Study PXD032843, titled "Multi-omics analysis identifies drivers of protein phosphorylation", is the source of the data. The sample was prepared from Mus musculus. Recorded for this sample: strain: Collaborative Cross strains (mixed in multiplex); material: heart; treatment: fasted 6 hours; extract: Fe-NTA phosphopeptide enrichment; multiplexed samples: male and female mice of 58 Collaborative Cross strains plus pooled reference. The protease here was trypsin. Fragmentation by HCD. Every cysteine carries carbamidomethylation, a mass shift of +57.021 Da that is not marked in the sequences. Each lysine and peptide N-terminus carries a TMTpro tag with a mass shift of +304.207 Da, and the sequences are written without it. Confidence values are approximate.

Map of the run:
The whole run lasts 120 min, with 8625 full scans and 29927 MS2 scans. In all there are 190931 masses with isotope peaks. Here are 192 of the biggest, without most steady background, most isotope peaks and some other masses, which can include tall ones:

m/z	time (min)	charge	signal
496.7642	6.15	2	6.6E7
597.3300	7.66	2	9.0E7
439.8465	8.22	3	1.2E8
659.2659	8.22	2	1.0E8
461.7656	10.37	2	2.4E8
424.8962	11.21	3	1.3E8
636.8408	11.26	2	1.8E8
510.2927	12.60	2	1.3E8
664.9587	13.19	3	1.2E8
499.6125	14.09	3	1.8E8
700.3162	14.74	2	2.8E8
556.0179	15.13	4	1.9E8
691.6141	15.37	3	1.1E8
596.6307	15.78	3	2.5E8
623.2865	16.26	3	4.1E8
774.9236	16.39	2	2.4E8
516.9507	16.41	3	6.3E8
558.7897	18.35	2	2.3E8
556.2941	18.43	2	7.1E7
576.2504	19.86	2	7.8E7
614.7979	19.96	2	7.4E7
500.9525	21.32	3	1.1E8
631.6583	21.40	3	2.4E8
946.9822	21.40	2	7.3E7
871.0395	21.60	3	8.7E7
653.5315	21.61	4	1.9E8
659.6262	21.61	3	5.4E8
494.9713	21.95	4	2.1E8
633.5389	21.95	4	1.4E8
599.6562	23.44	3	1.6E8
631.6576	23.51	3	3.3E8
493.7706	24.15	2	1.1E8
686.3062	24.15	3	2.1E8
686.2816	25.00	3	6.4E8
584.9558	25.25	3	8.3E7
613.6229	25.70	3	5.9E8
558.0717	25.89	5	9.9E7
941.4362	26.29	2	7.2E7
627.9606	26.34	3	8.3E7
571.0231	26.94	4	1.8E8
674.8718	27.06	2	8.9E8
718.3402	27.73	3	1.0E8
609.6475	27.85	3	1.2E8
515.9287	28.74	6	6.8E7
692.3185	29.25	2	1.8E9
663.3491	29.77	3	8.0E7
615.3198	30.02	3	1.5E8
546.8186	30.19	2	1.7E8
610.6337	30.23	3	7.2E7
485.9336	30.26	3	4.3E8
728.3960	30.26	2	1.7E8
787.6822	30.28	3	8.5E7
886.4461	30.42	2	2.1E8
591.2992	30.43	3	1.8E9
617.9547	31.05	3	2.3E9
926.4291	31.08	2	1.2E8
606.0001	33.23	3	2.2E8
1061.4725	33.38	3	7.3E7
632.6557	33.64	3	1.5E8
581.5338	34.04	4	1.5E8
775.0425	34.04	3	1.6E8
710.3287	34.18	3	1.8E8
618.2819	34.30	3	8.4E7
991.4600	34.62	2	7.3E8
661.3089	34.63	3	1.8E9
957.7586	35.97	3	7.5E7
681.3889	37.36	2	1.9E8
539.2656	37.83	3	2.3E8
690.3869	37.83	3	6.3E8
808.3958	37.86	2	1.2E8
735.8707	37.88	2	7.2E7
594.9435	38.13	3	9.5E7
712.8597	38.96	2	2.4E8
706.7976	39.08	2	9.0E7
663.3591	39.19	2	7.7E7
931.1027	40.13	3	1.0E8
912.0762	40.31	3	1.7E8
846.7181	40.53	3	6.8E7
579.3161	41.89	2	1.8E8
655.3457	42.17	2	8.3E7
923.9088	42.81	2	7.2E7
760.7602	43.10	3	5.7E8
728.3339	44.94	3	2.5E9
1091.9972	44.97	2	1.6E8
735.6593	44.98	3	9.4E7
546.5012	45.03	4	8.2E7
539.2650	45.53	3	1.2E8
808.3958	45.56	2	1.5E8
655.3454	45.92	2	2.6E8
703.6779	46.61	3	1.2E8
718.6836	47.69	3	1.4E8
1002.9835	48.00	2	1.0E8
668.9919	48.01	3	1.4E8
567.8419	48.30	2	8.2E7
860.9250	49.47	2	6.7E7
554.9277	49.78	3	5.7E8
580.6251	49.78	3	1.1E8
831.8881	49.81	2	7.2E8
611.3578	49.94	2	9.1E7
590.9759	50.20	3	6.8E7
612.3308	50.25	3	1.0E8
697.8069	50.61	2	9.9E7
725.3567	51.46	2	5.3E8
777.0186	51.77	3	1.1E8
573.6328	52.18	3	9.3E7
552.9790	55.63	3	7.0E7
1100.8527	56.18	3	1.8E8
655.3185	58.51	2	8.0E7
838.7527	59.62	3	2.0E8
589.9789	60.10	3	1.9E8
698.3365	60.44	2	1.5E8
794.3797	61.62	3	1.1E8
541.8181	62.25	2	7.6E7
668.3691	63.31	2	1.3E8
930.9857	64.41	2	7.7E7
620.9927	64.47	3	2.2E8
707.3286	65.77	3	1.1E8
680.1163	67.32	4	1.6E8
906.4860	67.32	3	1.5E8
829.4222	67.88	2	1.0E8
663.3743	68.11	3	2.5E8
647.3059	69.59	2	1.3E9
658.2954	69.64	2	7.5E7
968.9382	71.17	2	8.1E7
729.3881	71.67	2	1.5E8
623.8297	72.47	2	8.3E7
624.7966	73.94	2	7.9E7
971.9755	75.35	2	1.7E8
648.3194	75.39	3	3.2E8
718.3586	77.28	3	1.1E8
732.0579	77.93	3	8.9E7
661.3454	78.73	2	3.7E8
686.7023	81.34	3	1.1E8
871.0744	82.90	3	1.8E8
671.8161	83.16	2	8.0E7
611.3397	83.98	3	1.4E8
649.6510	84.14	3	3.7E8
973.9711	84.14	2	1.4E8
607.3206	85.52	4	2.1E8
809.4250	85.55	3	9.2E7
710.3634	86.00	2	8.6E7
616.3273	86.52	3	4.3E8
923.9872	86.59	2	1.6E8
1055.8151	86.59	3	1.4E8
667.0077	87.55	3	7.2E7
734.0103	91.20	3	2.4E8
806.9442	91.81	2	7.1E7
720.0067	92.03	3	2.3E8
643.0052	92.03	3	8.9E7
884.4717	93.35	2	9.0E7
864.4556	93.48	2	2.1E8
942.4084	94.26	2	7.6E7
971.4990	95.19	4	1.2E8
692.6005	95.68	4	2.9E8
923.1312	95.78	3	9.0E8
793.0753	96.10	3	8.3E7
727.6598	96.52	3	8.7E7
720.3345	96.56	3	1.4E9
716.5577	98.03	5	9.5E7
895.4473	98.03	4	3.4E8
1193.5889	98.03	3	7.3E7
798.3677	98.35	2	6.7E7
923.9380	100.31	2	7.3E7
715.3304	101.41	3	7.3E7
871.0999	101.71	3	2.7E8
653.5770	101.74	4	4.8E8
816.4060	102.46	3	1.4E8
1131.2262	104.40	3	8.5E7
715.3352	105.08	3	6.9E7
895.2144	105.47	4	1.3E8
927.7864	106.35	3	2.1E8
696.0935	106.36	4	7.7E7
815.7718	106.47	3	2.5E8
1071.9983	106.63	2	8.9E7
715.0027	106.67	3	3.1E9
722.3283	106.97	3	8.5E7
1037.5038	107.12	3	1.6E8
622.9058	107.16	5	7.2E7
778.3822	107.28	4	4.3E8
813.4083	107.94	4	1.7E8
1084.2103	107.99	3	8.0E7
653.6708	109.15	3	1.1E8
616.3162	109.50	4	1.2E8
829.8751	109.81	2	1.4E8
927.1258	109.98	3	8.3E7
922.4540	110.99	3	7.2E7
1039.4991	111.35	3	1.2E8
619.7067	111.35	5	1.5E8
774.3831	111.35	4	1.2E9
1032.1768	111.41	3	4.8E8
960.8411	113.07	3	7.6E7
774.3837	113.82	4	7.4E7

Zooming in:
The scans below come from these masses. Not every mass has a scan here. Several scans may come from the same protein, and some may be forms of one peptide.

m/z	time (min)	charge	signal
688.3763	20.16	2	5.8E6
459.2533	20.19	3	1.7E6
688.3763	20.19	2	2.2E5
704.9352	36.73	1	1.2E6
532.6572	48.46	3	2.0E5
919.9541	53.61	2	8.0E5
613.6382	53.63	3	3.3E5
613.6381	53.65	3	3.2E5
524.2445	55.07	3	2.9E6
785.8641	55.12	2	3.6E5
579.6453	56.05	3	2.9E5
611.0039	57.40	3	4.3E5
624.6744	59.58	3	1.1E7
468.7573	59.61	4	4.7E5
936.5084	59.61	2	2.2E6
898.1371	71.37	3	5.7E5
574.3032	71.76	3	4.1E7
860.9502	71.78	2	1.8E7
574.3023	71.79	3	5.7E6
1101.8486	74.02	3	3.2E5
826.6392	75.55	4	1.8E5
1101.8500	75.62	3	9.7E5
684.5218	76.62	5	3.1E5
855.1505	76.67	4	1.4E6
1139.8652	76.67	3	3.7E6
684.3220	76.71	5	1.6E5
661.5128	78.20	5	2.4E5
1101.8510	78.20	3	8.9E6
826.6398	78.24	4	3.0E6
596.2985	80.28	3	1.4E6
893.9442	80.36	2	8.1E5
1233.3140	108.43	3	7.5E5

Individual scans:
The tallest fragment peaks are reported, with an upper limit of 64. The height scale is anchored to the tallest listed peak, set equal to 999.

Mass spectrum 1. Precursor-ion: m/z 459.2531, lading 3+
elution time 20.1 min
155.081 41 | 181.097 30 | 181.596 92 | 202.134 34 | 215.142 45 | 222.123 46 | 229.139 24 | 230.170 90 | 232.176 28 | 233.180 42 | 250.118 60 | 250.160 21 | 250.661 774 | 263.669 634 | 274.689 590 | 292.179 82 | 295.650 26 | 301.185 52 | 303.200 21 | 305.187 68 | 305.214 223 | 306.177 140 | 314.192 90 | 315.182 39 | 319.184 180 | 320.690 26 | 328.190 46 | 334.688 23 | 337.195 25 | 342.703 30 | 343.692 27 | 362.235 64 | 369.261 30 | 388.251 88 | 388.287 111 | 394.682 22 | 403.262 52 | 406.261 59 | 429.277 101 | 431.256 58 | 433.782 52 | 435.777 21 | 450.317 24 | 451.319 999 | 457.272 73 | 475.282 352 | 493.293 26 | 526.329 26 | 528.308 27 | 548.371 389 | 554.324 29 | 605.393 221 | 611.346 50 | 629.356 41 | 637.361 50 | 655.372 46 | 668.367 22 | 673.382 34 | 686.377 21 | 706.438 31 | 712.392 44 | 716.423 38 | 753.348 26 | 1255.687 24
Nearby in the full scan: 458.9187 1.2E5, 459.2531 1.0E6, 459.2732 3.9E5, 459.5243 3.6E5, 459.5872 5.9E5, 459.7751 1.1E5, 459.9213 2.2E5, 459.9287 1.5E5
Best candidate: TS[Phospho]PTGPK
Probability: 0.98
Annotated peaks: 451.319 [y1], 548.371 [y2], 274.689 [y2(2+)], 605.393 [y3], 303.200 [y3(2+)], 706.438 [y4], 406.261 [b1], 475.282 [b2-H3PO4], 673.382 [b4-H3PO4], 753.348 [b4-H2O], 305.214 [tag ion]

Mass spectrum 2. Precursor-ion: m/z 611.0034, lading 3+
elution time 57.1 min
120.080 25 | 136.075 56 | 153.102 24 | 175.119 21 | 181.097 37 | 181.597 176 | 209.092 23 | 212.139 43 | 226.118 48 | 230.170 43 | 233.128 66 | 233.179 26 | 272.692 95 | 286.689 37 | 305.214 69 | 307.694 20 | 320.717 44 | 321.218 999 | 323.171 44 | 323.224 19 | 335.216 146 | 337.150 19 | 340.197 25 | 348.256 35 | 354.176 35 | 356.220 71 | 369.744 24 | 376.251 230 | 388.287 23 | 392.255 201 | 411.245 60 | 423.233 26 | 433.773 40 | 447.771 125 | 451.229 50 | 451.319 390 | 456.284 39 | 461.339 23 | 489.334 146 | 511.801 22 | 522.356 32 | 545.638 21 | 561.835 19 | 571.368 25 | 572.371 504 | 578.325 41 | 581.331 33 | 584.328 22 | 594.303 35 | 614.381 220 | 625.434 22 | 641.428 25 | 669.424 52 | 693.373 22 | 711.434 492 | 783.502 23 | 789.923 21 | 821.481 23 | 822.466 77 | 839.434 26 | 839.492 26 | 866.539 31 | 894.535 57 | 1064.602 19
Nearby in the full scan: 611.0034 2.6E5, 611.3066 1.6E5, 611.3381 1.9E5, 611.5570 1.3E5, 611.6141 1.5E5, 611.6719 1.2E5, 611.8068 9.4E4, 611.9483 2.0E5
Best candidate: AIT[Phospho]PPQQPYK
Probability: 0.99
Annotated peaks: 451.319 [y1], 614.381 [y2], 307.694 [y2(2+)], 711.434 [y3], 356.220 [y3(2+)], 839.492 [y4], 1064.602 [y6], 581.331 [y7(2+)], 376.251 [b1], 489.334 [b2], 821.481 [y4-H2O], 822.466 [y4-NH3], 572.371 [b3-H3PO4], 669.424 [b4-H3PO4], 894.535 [b6-H3PO4], 348.256 [a1], 461.339 [a2], 226.118 [int PQ], 323.171 [int PPQ], 354.176 [int PQQ], 451.229 [int PPQQ], 136.075 [immonium Y], 305.214 [tag ion]

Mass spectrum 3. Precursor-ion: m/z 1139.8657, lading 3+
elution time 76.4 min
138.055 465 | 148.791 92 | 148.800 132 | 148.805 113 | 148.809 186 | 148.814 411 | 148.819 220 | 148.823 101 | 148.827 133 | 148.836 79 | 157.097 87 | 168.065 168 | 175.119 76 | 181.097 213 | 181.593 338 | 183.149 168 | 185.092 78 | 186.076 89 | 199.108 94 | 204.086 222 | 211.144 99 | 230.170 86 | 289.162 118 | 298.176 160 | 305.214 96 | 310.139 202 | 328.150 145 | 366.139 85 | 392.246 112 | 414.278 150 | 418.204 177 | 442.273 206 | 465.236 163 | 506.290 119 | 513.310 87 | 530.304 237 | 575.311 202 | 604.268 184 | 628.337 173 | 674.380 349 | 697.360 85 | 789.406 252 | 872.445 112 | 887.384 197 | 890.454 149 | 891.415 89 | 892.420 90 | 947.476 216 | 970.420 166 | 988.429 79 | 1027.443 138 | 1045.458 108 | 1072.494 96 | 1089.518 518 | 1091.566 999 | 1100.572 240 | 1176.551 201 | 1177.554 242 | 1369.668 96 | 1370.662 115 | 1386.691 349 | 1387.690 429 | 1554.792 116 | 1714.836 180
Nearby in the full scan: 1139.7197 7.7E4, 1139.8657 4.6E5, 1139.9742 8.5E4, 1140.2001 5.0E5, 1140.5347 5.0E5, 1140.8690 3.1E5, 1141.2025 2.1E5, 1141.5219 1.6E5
Best candidate: SNS[Phospho]VDTGPSSSLSTPTEPLSPTSSLGEERN
Probability: 0.90
Annotated peaks: 289.162 [y2], 418.204 [y3], 604.268 [y5], 891.415 [y8], 1089.518 [y10], 1176.551 [y11], 1386.691 [y13], 392.246 [b1], 506.290 [b2], 887.384 [b5], 988.429 [b6], 1045.458 [b7], 1072.494 [y10-NH3], 1369.668 [y13-NH3], 575.311 [b3-H3PO4], 674.380 [b4-H3PO4], 789.406 [b5-H3PO4], 890.454 [b6-H3PO4], 970.420 [b6-H2O], 947.476 [b7-H3PO4], 1027.443 [b7-H2O], 298.176 [int PLS], 310.139 [int PTE-H2O], 328.150 [int PTE], 305.214 [tag ion], 892.420 [y8+i], 1177.554 [y11+i], 1370.662 [y13-NH3+i], 1387.690 [y13+i]

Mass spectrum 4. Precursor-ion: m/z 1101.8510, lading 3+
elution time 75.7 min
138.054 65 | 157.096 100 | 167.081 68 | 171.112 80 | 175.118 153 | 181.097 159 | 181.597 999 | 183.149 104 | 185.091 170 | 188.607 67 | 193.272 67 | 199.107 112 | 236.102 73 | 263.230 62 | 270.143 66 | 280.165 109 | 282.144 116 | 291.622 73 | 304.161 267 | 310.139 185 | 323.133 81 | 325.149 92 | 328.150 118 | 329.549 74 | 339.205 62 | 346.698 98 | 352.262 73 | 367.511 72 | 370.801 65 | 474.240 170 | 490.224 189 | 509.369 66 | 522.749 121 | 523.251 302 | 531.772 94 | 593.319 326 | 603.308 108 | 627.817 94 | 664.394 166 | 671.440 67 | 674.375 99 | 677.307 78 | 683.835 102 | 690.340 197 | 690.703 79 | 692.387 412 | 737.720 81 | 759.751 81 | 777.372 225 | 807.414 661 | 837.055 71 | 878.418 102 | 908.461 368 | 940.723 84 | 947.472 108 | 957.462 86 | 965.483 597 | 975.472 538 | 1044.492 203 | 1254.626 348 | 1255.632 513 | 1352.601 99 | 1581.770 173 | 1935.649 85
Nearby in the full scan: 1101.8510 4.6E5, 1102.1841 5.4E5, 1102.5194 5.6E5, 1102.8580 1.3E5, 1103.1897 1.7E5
Compared with scan 3, this peptide measures about 114.04 Da lighter. Moved by the same mass: that scan's y2 to 175.118 (y1 here), y3 to 304.161 (y2 here), y5 to 490.224 (y4 here), y8 to 777.372 (y7 here), y10 to 975.472 (y9 here).
Best candidate: SNSVDTGPSSSLSTPTEPLS[Phospho]PTSSLGEER
Probability: 0.99
Annotated peaks: 175.118 [y1], 304.161 [y2], 490.224 [y4], 603.308 [y5], 690.340 [y6], 777.372 [y7], 878.418 [y8], 975.472 [y9], 1352.601 [y12], 593.319 [b3], 692.387 [b4], 807.414 [b5], 908.461 [b6], 965.483 [b7], 957.462 [y9-H2O], 1044.492 [y10-H3PO4], 522.749 [y10-H3PO4(2+)], 1254.626 [y12-H3PO4], 627.817 [y12-H3PO4(2+)], 1581.770 [y15-H3PO4], 674.375 [b4-H2O], 947.472 [b7-H2O], 664.394 [a4], 157.096 [int PS-CO], 167.081 [int PS-H2O], 171.112 [int LG], 181.097 [int TP-H2O], 185.091 [int PS], 199.107 [int TP], 310.139 [int PTE-H2O], 328.150 [int PTE], 1255.632 [y12-H3PO4+i]

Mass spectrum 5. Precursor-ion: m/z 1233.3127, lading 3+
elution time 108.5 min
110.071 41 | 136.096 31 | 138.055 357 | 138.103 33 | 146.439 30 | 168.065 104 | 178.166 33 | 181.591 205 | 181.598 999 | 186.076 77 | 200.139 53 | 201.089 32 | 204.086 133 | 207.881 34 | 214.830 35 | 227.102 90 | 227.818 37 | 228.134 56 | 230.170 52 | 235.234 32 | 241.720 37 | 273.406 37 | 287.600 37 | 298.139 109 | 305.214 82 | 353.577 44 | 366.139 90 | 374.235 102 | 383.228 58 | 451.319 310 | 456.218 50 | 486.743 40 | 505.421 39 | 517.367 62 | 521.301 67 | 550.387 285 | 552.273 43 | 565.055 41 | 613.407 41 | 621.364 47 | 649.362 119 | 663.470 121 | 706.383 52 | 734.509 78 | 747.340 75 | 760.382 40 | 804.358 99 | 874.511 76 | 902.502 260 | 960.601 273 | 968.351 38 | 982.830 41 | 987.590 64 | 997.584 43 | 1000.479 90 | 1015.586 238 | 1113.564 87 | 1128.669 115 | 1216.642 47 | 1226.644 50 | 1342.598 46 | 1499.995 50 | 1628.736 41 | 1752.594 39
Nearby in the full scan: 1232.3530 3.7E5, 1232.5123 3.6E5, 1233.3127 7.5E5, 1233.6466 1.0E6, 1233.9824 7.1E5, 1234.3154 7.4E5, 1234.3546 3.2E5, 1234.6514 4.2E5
Best candidate: S[Phospho]FQGPVLIGSAQGGVNIEDVAAENPEAIVK
Probability: 0.90
Annotated peaks: 451.319 [y1], 550.387 [y2], 663.470 [y3], 734.509 [y4], 960.601 [y6], 747.340 [b3], 804.358 [b4], 1000.479 [b6], 1113.564 [b7], 1226.644 [b8], 521.301 [b2-H3PO4], 649.362 [b3-H3PO4], 706.383 [b4-H3PO4], 902.502 [b6-H3PO4], 1015.586 [b7-H3PO4], 1128.669 [b8-H3PO4], 298.139 [int PEA], 305.214 [tag ion]

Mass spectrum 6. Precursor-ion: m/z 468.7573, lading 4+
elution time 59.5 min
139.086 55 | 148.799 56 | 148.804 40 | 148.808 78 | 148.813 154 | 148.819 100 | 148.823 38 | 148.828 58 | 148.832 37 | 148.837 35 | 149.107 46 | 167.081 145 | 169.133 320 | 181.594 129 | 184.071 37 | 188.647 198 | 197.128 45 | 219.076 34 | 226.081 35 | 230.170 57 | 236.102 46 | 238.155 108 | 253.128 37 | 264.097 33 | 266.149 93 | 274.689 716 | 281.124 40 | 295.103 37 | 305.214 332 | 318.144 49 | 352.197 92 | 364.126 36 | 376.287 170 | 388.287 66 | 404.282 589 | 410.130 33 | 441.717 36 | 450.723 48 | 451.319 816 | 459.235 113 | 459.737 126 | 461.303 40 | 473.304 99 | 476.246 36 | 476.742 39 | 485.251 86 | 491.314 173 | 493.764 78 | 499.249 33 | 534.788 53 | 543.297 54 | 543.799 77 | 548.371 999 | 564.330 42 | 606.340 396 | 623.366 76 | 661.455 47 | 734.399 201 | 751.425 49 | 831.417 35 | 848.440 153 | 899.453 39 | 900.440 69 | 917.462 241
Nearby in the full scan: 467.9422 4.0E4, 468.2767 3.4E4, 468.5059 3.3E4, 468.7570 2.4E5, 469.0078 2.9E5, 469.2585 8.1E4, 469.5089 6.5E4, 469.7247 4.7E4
Best candidate: VSDQNS[Phospho]PVLPK
Probability: 0.99
Annotated peaks: 451.319 [y1], 548.371 [y2], 274.689 [y2(2+)], 661.455 [y3], 404.282 [b1], 491.314 [b2], 606.340 [b3], 734.399 [b4], 848.440 [b5], 473.304 [b2-H2O], 831.417 [b5-NH3], 917.462 [b6-H3PO4], 376.287 [a1], 169.133 [int PV-CO], 197.128 [int PV], 364.126 [int S[Phospho]PV], 305.214 [tag ion]

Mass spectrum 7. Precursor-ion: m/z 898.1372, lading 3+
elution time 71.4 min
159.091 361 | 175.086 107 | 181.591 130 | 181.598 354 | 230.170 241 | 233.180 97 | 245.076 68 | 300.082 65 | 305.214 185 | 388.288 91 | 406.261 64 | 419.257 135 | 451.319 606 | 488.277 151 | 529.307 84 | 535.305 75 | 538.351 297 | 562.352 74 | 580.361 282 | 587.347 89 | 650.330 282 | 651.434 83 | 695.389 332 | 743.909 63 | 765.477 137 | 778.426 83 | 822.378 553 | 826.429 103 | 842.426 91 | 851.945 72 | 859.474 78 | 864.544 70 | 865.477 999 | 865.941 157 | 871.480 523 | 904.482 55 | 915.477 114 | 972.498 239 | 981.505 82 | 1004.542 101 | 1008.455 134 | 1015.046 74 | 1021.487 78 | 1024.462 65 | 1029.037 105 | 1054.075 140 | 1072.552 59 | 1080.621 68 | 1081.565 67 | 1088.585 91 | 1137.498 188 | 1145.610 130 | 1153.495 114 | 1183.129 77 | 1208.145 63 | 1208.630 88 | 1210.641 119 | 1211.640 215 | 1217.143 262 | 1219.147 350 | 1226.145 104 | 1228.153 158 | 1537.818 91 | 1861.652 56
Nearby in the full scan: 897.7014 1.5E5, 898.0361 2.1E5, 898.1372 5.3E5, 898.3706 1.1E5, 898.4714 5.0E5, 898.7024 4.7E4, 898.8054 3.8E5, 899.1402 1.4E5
Best candidate: NS[Phospho]VSINRPAMSASEVNISK
Probability: 0.98
Annotated peaks: 451.319 [y1], 538.351 [y2], 651.434 [y3], 765.477 [y4], 864.544 [y5], 1080.621 [y7], 1537.818 [y12], 904.482 [y14(2+)], 1004.542 [y16(2+)], 1054.075 [y17(2+)], 419.257 [b1], 1021.487 [b16(2+)], 1088.585 [y18-H3PO4(2+)], 488.277 [b2-H3PO4], 587.347 [b3-H3PO4], 529.307 [b7-H3PO4(2+)], 865.941 [b14-H3PO4(2+)], 915.477 [b15-H3PO4(2+)], 972.498 [b16-H3PO4(2+)], 1029.037 [b17-H3PO4(2+)], 1072.552 [b18-H3PO4(2+)], 865.477 [prec-H3PO4(3+)], 305.214 [tag ion]

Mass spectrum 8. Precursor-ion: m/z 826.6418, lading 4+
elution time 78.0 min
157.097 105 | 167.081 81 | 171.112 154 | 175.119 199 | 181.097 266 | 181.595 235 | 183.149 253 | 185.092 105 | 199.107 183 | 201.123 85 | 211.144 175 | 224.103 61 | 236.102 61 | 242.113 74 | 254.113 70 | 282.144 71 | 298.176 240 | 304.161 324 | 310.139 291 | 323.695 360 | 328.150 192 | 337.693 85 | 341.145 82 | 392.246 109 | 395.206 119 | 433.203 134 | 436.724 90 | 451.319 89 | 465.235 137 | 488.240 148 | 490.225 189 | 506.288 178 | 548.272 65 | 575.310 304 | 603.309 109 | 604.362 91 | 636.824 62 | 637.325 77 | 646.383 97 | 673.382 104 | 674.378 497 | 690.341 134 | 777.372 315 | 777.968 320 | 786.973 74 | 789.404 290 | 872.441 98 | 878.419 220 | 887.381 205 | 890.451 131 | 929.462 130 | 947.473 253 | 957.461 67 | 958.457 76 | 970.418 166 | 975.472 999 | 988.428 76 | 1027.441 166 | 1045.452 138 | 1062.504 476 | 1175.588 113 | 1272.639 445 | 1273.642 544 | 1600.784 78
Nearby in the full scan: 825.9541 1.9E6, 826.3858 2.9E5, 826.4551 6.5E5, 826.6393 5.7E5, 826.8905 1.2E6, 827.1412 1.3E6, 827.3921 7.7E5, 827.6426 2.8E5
The same neutral mass as scan 4, at another charge, but 2 min later. A modification may sit on another residue here, which would move the fragments between the two sites. The peaks in common include scan 4's y1, y2, y4, y5, y6, y7, y8 and y9.
Best candidate: SNS[Phospho]VDTGPSSSLSTPTEPLSPTSSLGEER
Probability: 0.99
Annotated peaks: 175.119 [y1], 304.161 [y2], 433.203 [y3], 490.225 [y4], 603.309 [y5], 690.341 [y6], 777.372 [y7], 878.419 [y8], 975.472 [y9], 488.240 [y9(2+)], 1062.504 [y10], 1175.588 [y11], 1272.639 [y12], 636.824 [y12(2+)], 392.246 [b1], 506.288 [b2], 887.381 [b5], 988.428 [b6], 1045.452 [b7], 957.461 [y9-H2O], 575.310 [b3-H3PO4], 674.378 [b4-H3PO4], 789.404 [b5-H3PO4], 890.451 [b6-H3PO4], 970.418 [b6-H2O], 947.473 [b7-H3PO4], 1027.441 [b7-H2O], 157.097 [int PS-CO], 167.081 [int PS-H2O], 171.112 [int LG], 181.097 [int TP-H2O], 183.149 [int PL-CO], 185.092 [int PS], 199.107 [int TP], 201.123 [int SL], 211.144 [int PL], 224.103 [int GPS-H2O], 242.113 [int GPS], 298.176 [int PLS], 310.139 [int PTE-H2O], 328.150 [int PTE], 637.325 [y12(2+)+i], 958.457 [y9-H2O+i], 1273.642 [y12+i]

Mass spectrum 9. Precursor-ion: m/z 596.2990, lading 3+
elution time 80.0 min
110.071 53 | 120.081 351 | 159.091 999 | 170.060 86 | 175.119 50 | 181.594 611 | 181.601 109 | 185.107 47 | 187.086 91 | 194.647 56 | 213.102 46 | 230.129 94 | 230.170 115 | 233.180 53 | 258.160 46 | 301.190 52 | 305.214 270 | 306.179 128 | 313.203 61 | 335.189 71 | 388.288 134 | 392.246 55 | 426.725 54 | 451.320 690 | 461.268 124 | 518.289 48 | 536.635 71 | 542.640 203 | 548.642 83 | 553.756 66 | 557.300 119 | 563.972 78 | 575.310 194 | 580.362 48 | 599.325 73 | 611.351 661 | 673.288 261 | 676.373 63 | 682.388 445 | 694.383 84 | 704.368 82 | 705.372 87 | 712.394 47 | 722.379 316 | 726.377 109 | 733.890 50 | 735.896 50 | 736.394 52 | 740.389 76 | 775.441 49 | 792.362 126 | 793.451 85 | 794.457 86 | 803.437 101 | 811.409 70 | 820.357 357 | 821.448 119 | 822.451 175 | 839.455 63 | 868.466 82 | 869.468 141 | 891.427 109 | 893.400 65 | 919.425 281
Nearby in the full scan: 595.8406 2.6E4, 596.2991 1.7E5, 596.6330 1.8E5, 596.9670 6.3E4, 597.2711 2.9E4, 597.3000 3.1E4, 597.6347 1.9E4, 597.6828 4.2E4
Best candidate: SS[Phospho]GGFVWACK
Probability: 0.98
Annotated peaks: 451.320 [y1], 611.351 [y2], 306.179 [y2(2+)], 682.388 [y3], 868.466 [y4], 392.246 [b1], 673.288 [b4], 820.357 [b5], 919.425 [b6], 461.268 [b2-H3PO4], 518.289 [b3-H3PO4], 575.310 [b4-H3PO4], 722.379 [b5-H3PO4], 821.448 [b6-H3PO4], 792.362 [a5], 891.427 [a6], 120.081 [immonium F], 159.091 [immonium W], 305.214 [tag ion]

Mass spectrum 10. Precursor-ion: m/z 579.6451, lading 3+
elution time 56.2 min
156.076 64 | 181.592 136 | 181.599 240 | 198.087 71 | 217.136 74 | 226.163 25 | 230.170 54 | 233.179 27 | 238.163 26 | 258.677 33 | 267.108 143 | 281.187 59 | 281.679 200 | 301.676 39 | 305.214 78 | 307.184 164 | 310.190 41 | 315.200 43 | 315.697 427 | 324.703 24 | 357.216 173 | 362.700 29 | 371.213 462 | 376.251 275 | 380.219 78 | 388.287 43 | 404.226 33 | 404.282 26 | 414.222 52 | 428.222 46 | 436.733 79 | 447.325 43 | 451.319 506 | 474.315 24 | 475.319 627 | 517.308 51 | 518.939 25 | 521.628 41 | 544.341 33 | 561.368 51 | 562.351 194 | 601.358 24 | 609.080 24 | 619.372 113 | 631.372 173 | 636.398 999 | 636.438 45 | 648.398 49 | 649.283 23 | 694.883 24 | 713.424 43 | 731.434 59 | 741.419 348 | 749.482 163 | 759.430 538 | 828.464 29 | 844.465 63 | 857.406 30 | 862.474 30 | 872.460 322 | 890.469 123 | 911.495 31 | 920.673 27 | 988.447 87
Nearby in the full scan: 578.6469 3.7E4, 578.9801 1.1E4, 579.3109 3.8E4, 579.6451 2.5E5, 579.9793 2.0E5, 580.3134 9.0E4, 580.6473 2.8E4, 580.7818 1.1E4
Best candidate: AVSS[Phospho]QMIGQK
Probability: 0.85
Lower-ranked matches: AVS[Phospho]SQMIGQK (0.10)
These differ only in where the modification sits.
Annotated peaks for the first candidate: 451.319 [y1], 226.163 [y1(2+)], 636.398 [y3], 749.482 [y4], 376.251 [b1], 475.319 [b2], 562.351 [b3], 857.406 [b5], 988.447 [b6], 561.368 [y2-H2O], 281.679 [y2-NH3(2+)], 619.372 [y3-NH3], 310.190 [y3-NH3(2+)], 544.341 [b3-H2O], 631.372 [b4-H3PO4], 759.430 [b5-H3PO4], 890.469 [b6-H3PO4], 447.325 [a2], 305.214 [tag ion]

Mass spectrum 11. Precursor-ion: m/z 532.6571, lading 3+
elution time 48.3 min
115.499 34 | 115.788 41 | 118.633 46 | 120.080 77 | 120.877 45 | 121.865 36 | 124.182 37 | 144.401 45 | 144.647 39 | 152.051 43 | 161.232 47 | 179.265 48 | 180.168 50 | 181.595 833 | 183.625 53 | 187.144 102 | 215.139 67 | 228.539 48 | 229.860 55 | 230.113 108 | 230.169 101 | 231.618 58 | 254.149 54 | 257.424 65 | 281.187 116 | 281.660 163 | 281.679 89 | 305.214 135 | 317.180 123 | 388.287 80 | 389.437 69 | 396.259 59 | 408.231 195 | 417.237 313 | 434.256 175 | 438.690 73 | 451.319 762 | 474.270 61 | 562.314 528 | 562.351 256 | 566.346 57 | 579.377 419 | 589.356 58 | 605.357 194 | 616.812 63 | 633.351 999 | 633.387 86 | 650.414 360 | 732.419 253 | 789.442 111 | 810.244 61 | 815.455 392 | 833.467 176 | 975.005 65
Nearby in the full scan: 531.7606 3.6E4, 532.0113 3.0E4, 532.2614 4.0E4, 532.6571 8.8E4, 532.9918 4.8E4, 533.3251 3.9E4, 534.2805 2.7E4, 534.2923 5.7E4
Best candidate: EQAVTLAQK
Probability: 0.99
Annotated peaks: 451.319 [y1], 579.377 [y2], 650.414 [y3], 434.256 [b1], 562.314 [b2], 633.351 [b3], 732.419 [b4], 833.467 [b5], 562.351 [y2-NH3], 281.679 [y2-NH3(2+)], 633.387 [y3-NH3], 815.455 [b5-H2O], 605.357 [a3], 187.144 [int TL-CO], 215.139 [int TL], 305.214 [tag ion]

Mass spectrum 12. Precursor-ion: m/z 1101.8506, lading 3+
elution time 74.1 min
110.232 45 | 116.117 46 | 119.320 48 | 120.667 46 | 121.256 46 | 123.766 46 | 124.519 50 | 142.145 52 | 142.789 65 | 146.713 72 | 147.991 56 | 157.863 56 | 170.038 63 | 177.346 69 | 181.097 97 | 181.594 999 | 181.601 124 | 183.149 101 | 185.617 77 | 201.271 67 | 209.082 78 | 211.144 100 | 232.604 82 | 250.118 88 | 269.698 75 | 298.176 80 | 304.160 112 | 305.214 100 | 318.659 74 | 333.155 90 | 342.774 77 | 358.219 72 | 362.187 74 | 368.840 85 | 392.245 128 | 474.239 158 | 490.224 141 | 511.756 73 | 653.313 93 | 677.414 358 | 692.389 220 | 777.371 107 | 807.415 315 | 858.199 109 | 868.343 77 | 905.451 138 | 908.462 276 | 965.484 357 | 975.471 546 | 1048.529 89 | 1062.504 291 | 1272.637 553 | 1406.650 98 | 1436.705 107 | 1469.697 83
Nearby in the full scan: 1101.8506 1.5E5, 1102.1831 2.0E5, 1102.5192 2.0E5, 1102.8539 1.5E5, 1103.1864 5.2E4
Best candidate: SNSVDTGPS[Phospho]SSLSTPTEPLSPTSSLGEER
Probability: 0.30
Lower-ranked matches: SNSVDTGPSS[Phospho]SLSTPTEPLSPTSSLGEER (0.20); SNSVDTGPSSS[Phospho]LSTPTEPLSPTSSLGEER (0.20); SNSVDTGPSSSLST[Phospho]PTEPLSPTSSLGEER (0.10); something else (0.20)
These differ only in where the modification sits.
Annotated peaks for the first candidate: 304.160 [y2], 490.224 [y4], 777.371 [y7], 975.471 [y9], 1062.504 [y10], 1272.637 [y12], 392.245 [b1], 692.389 [b4], 807.415 [b5], 908.462 [b6], 965.484 [b7], 298.176 [int PLS], 305.214 [tag ion]

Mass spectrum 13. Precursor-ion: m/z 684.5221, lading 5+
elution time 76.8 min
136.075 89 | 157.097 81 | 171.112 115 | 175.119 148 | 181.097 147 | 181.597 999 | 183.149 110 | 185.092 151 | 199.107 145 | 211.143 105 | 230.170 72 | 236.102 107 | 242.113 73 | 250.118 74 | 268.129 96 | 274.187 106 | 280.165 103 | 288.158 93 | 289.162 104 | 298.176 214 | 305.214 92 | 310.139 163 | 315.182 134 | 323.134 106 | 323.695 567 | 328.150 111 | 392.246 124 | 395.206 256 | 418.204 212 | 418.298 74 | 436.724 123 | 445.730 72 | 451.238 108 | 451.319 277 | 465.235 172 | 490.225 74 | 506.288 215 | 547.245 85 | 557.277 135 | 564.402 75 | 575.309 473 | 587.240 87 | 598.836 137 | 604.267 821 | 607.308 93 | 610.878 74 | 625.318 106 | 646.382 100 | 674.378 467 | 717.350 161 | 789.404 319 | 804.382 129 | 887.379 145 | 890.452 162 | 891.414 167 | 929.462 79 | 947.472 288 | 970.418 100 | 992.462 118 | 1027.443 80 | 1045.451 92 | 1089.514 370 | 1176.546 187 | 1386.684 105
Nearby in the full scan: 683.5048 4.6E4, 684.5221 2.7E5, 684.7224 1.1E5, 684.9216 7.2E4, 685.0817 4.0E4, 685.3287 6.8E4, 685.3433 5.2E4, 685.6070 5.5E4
Best candidate: SNS[Phospho]VDTGPSSSLSTPTEPLSPTSSLGEERN at M+1
Probability: 0.99
Annotated peaks: 289.162 [y2], 418.204 [y3], 547.245 [y4], 604.267 [y5], 717.350 [y6], 804.382 [y7], 891.414 [y8], 992.462 [y9], 1089.514 [y10], 1176.546 [y11], 1386.684 [y13], 392.246 [b1], 506.288 [b2], 887.379 [b5], 1045.451 [b7], 587.240 [y5-NH3], 575.309 [b3-H3PO4], 674.378 [b4-H3PO4], 789.404 [b5-H3PO4], 890.452 [b6-H3PO4], 970.418 [b6-H2O], 947.472 [b7-H3PO4], 1027.443 [b7-H2O], 157.097 [int PS-CO], 171.112 [int LG], 181.097 [int TP-H2O], 183.149 [int PL-CO], 185.092 [int PS], 199.107 [int TP], 211.143 [int PL], 242.113 [int GPS], 280.165 [int PLS-H2O], 298.176 [int PLS], 310.139 [int PTE-H2O], 328.150 [int PTE], 625.318 [int PTEPLS], 305.214 [tag ion]

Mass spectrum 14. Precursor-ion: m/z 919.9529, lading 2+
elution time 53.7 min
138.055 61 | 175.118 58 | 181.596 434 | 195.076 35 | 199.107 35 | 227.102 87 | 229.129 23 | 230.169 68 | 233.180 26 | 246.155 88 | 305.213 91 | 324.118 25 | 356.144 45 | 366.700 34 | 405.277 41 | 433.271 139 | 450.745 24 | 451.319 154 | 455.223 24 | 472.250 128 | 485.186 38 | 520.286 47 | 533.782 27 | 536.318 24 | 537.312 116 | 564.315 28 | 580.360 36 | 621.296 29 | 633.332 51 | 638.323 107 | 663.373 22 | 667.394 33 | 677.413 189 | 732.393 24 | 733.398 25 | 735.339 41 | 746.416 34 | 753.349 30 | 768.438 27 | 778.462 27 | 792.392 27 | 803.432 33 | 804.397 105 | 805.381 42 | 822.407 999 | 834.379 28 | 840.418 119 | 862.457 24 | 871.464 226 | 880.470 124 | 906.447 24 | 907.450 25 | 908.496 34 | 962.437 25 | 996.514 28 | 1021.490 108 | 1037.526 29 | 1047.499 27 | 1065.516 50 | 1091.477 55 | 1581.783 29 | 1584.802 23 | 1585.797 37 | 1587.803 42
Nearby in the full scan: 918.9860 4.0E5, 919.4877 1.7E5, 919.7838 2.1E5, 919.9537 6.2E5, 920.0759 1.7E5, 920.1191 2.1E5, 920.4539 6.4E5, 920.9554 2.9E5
Best candidate: QMS[Phospho]LCGTPEK
Probability: 0.98
Annotated peaks: 451.319 [y1], 580.360 [y2], 677.413 [y3], 778.462 [y4], 433.271 [b1], 564.315 [b2], 633.332 [b3-H3PO4], 746.416 [b4-H3PO4], 906.447 [b5-H3PO4], 405.277 [a1], 536.318 [a2], 305.213 [tag ion], 907.450 [b5-H3PO4+i]

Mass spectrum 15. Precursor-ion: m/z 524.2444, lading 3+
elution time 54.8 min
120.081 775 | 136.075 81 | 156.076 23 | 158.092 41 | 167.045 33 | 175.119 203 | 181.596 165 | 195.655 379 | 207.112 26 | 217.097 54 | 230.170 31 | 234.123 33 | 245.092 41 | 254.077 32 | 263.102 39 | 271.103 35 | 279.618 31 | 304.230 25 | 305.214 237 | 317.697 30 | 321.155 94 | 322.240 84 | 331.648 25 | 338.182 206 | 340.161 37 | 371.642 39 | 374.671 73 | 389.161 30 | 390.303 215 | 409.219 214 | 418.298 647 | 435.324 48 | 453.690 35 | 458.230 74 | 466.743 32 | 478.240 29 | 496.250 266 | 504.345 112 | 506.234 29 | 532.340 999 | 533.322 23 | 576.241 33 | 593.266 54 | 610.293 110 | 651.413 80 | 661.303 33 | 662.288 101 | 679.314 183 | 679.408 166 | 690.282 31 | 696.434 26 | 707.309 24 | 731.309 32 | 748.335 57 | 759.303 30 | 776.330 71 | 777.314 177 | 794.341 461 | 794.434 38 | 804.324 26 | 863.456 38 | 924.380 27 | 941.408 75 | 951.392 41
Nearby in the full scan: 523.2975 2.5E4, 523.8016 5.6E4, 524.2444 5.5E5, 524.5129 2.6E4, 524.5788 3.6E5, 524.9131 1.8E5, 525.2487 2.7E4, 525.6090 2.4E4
Best candidate: INFDS[Phospho]NSAYR
Probability: 0.99
Annotated peaks: 175.119 [y1], 338.182 [y2], 409.219 [y3], 496.250 [y4], 610.293 [y5], 418.298 [b1], 532.340 [b2], 679.408 [b3], 794.434 [b4], 158.092 [y1-NH3], 321.155 [y2-NH3], 478.240 [y4-H2O], 593.266 [y5-NH3], 679.314 [y6-H3PO4], 340.161 [y6-H3PO4(2+)], 794.341 [y7-H3PO4], 941.408 [y8-H3PO4], 863.456 [b5-H3PO4], 390.303 [a1], 504.345 [a2], 651.413 [a3], 263.102 [int FD], 120.081 [immonium F], 136.075 [immonium Y], 305.214 [tag ion]

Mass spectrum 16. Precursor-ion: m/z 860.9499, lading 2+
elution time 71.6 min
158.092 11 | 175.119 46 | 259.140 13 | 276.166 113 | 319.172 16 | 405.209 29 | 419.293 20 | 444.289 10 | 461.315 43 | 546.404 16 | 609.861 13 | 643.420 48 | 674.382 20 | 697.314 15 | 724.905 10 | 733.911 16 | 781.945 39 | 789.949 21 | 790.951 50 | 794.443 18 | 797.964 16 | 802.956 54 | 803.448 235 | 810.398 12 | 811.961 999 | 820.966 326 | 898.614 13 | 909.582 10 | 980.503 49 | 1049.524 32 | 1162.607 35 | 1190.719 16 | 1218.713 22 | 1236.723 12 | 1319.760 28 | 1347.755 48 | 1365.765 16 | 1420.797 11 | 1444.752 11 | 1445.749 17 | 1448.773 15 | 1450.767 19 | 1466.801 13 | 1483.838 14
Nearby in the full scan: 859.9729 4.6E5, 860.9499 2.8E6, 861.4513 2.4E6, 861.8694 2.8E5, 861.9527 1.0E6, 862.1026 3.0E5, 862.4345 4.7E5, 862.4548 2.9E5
Best candidate: RIS[Phospho]GLIYEETR
Probability: 0.99
Annotated peaks: 175.119 [y1], 276.166 [y2], 405.209 [y3], 697.314 [y5], 810.398 [y6], 980.503 [y8], 461.315 [b1], 158.092 [y1-NH3], 259.140 [y2-NH3], 1049.524 [y9-H3PO4], 1162.607 [y10-H3PO4], 643.420 [b3-H3PO4], 1218.713 [b8-H3PO4], 609.861 [b8-H3PO4(2+)], 1347.755 [b9-H3PO4], 674.382 [b9-H3PO4(2+)], 724.905 [b10-H3PO4(2+)], 546.404 [a2], 811.961 [prec-H3PO4(2+)]

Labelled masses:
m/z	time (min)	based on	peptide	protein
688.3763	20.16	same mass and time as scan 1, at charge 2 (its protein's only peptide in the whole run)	TS[Phospho]PTGPK	Mapre3 (rests on one peptide)
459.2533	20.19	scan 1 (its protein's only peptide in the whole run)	TS[Phospho]PTGPK	Mapre3 (rests on one peptide)
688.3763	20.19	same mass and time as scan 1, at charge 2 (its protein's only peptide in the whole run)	TS[Phospho]PTGPK	Mapre3 (rests on one peptide)
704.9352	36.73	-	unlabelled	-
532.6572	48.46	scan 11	EQAVTLAQK	Sucla2
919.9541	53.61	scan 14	QMS[Phospho]LCGTPEK	Usp24
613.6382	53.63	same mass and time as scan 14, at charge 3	QMS[Phospho]LCGTPEK	Usp24
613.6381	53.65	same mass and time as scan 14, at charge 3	QMS[Phospho]LCGTPEK	Usp24
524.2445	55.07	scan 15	INFDS[Phospho]NSAYR	Sucla2
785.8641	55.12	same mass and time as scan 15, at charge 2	INFDS[Phospho]NSAYR	Sucla2
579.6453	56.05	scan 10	AVSS[Phospho]QMIGQK (site uncertain)	Sucla2
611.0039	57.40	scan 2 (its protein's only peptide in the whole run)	AIT[Phospho]PPQQPYK	Cdk12 (rests on one peptide)
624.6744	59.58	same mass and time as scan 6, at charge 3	VSDQNS[Phospho]PVLPK	Usp24
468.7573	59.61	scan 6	VSDQNS[Phospho]PVLPK	Usp24
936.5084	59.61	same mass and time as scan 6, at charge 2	VSDQNS[Phospho]PVLPK	Usp24
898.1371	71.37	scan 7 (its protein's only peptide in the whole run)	NS[Phospho]VSINRPAMSASEVNISK	Ddhd2 (rests on one peptide)
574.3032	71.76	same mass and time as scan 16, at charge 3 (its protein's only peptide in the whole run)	RIS[Phospho]GLIYEETR	H4c1 (rests on one peptide)
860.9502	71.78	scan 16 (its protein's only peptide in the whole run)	RIS[Phospho]GLIYEETR	H4c1 (rests on one peptide)
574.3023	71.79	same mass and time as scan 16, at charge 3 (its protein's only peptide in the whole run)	RIS[Phospho]GLIYEETR	H4c1 (rests on one peptide)
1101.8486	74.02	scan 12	SNSVDTGPS[Phospho]SSLSTPTEPLSPTSSLGEER (only a guess)	Gys1, if the peptide is right
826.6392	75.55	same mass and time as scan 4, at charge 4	SNSVDTGPSSSLSTPTEPLS[Phospho]PTSSLGEER	Gys1
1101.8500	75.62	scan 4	SNSVDTGPSSSLSTPTEPLS[Phospho]PTSSLGEER	Gys1
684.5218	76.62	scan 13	SNS[Phospho]VDTGPSSSLSTPTEPLSPTSSLGEERN at M+1	Gys1
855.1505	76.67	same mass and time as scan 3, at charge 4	SNS[Phospho]VDTGPSSSLSTPTEPLSPTSSLGEERN	Gys1
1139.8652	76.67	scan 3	SNS[Phospho]VDTGPSSSLSTPTEPLSPTSSLGEERN	Gys1
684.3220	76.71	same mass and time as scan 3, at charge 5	SNS[Phospho]VDTGPSSSLSTPTEPLSPTSSLGEERN	Gys1
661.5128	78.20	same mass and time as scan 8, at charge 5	SNS[Phospho]VDTGPSSSLSTPTEPLSPTSSLGEER	Gys1
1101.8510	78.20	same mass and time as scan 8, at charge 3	SNS[Phospho]VDTGPSSSLSTPTEPLSPTSSLGEER	Gys1
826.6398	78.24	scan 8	SNS[Phospho]VDTGPSSSLSTPTEPLSPTSSLGEER	Gys1
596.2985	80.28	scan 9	SS[Phospho]GGFVWACK	Idh2
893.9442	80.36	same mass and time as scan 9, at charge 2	SS[Phospho]GGFVWACK	Idh2
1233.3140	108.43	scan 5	S[Phospho]FQGPVLIGSAQGGVNIEDVAAENPEAIVK	Sucla2

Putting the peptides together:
- Scans 3, 4, 8 and 13: 2 peptides of Glycogen [starch] synthase, muscle (Gys1, Q9Z1E4). These scans cover residues 709-738 of its 738 residues. Scan 12 may belong here too.
- Scans 5, 10, 11 and 15: 4 peptides of Succinate--CoA ligase [ADP-forming] subunit beta, mitochondrial (Sucla2, Q9Z2I9). These scans cover residues 130-139, 176-205, 217-225 and 275-284 of its 463 residues.
- Scans 6 and 14: 2 peptides of Ubiquitin carboxyl-terminal hydrolase 24 (Usp24, B1AY13). These scans cover residues 1280-1289 and 2039-2049 of its 2617 residues.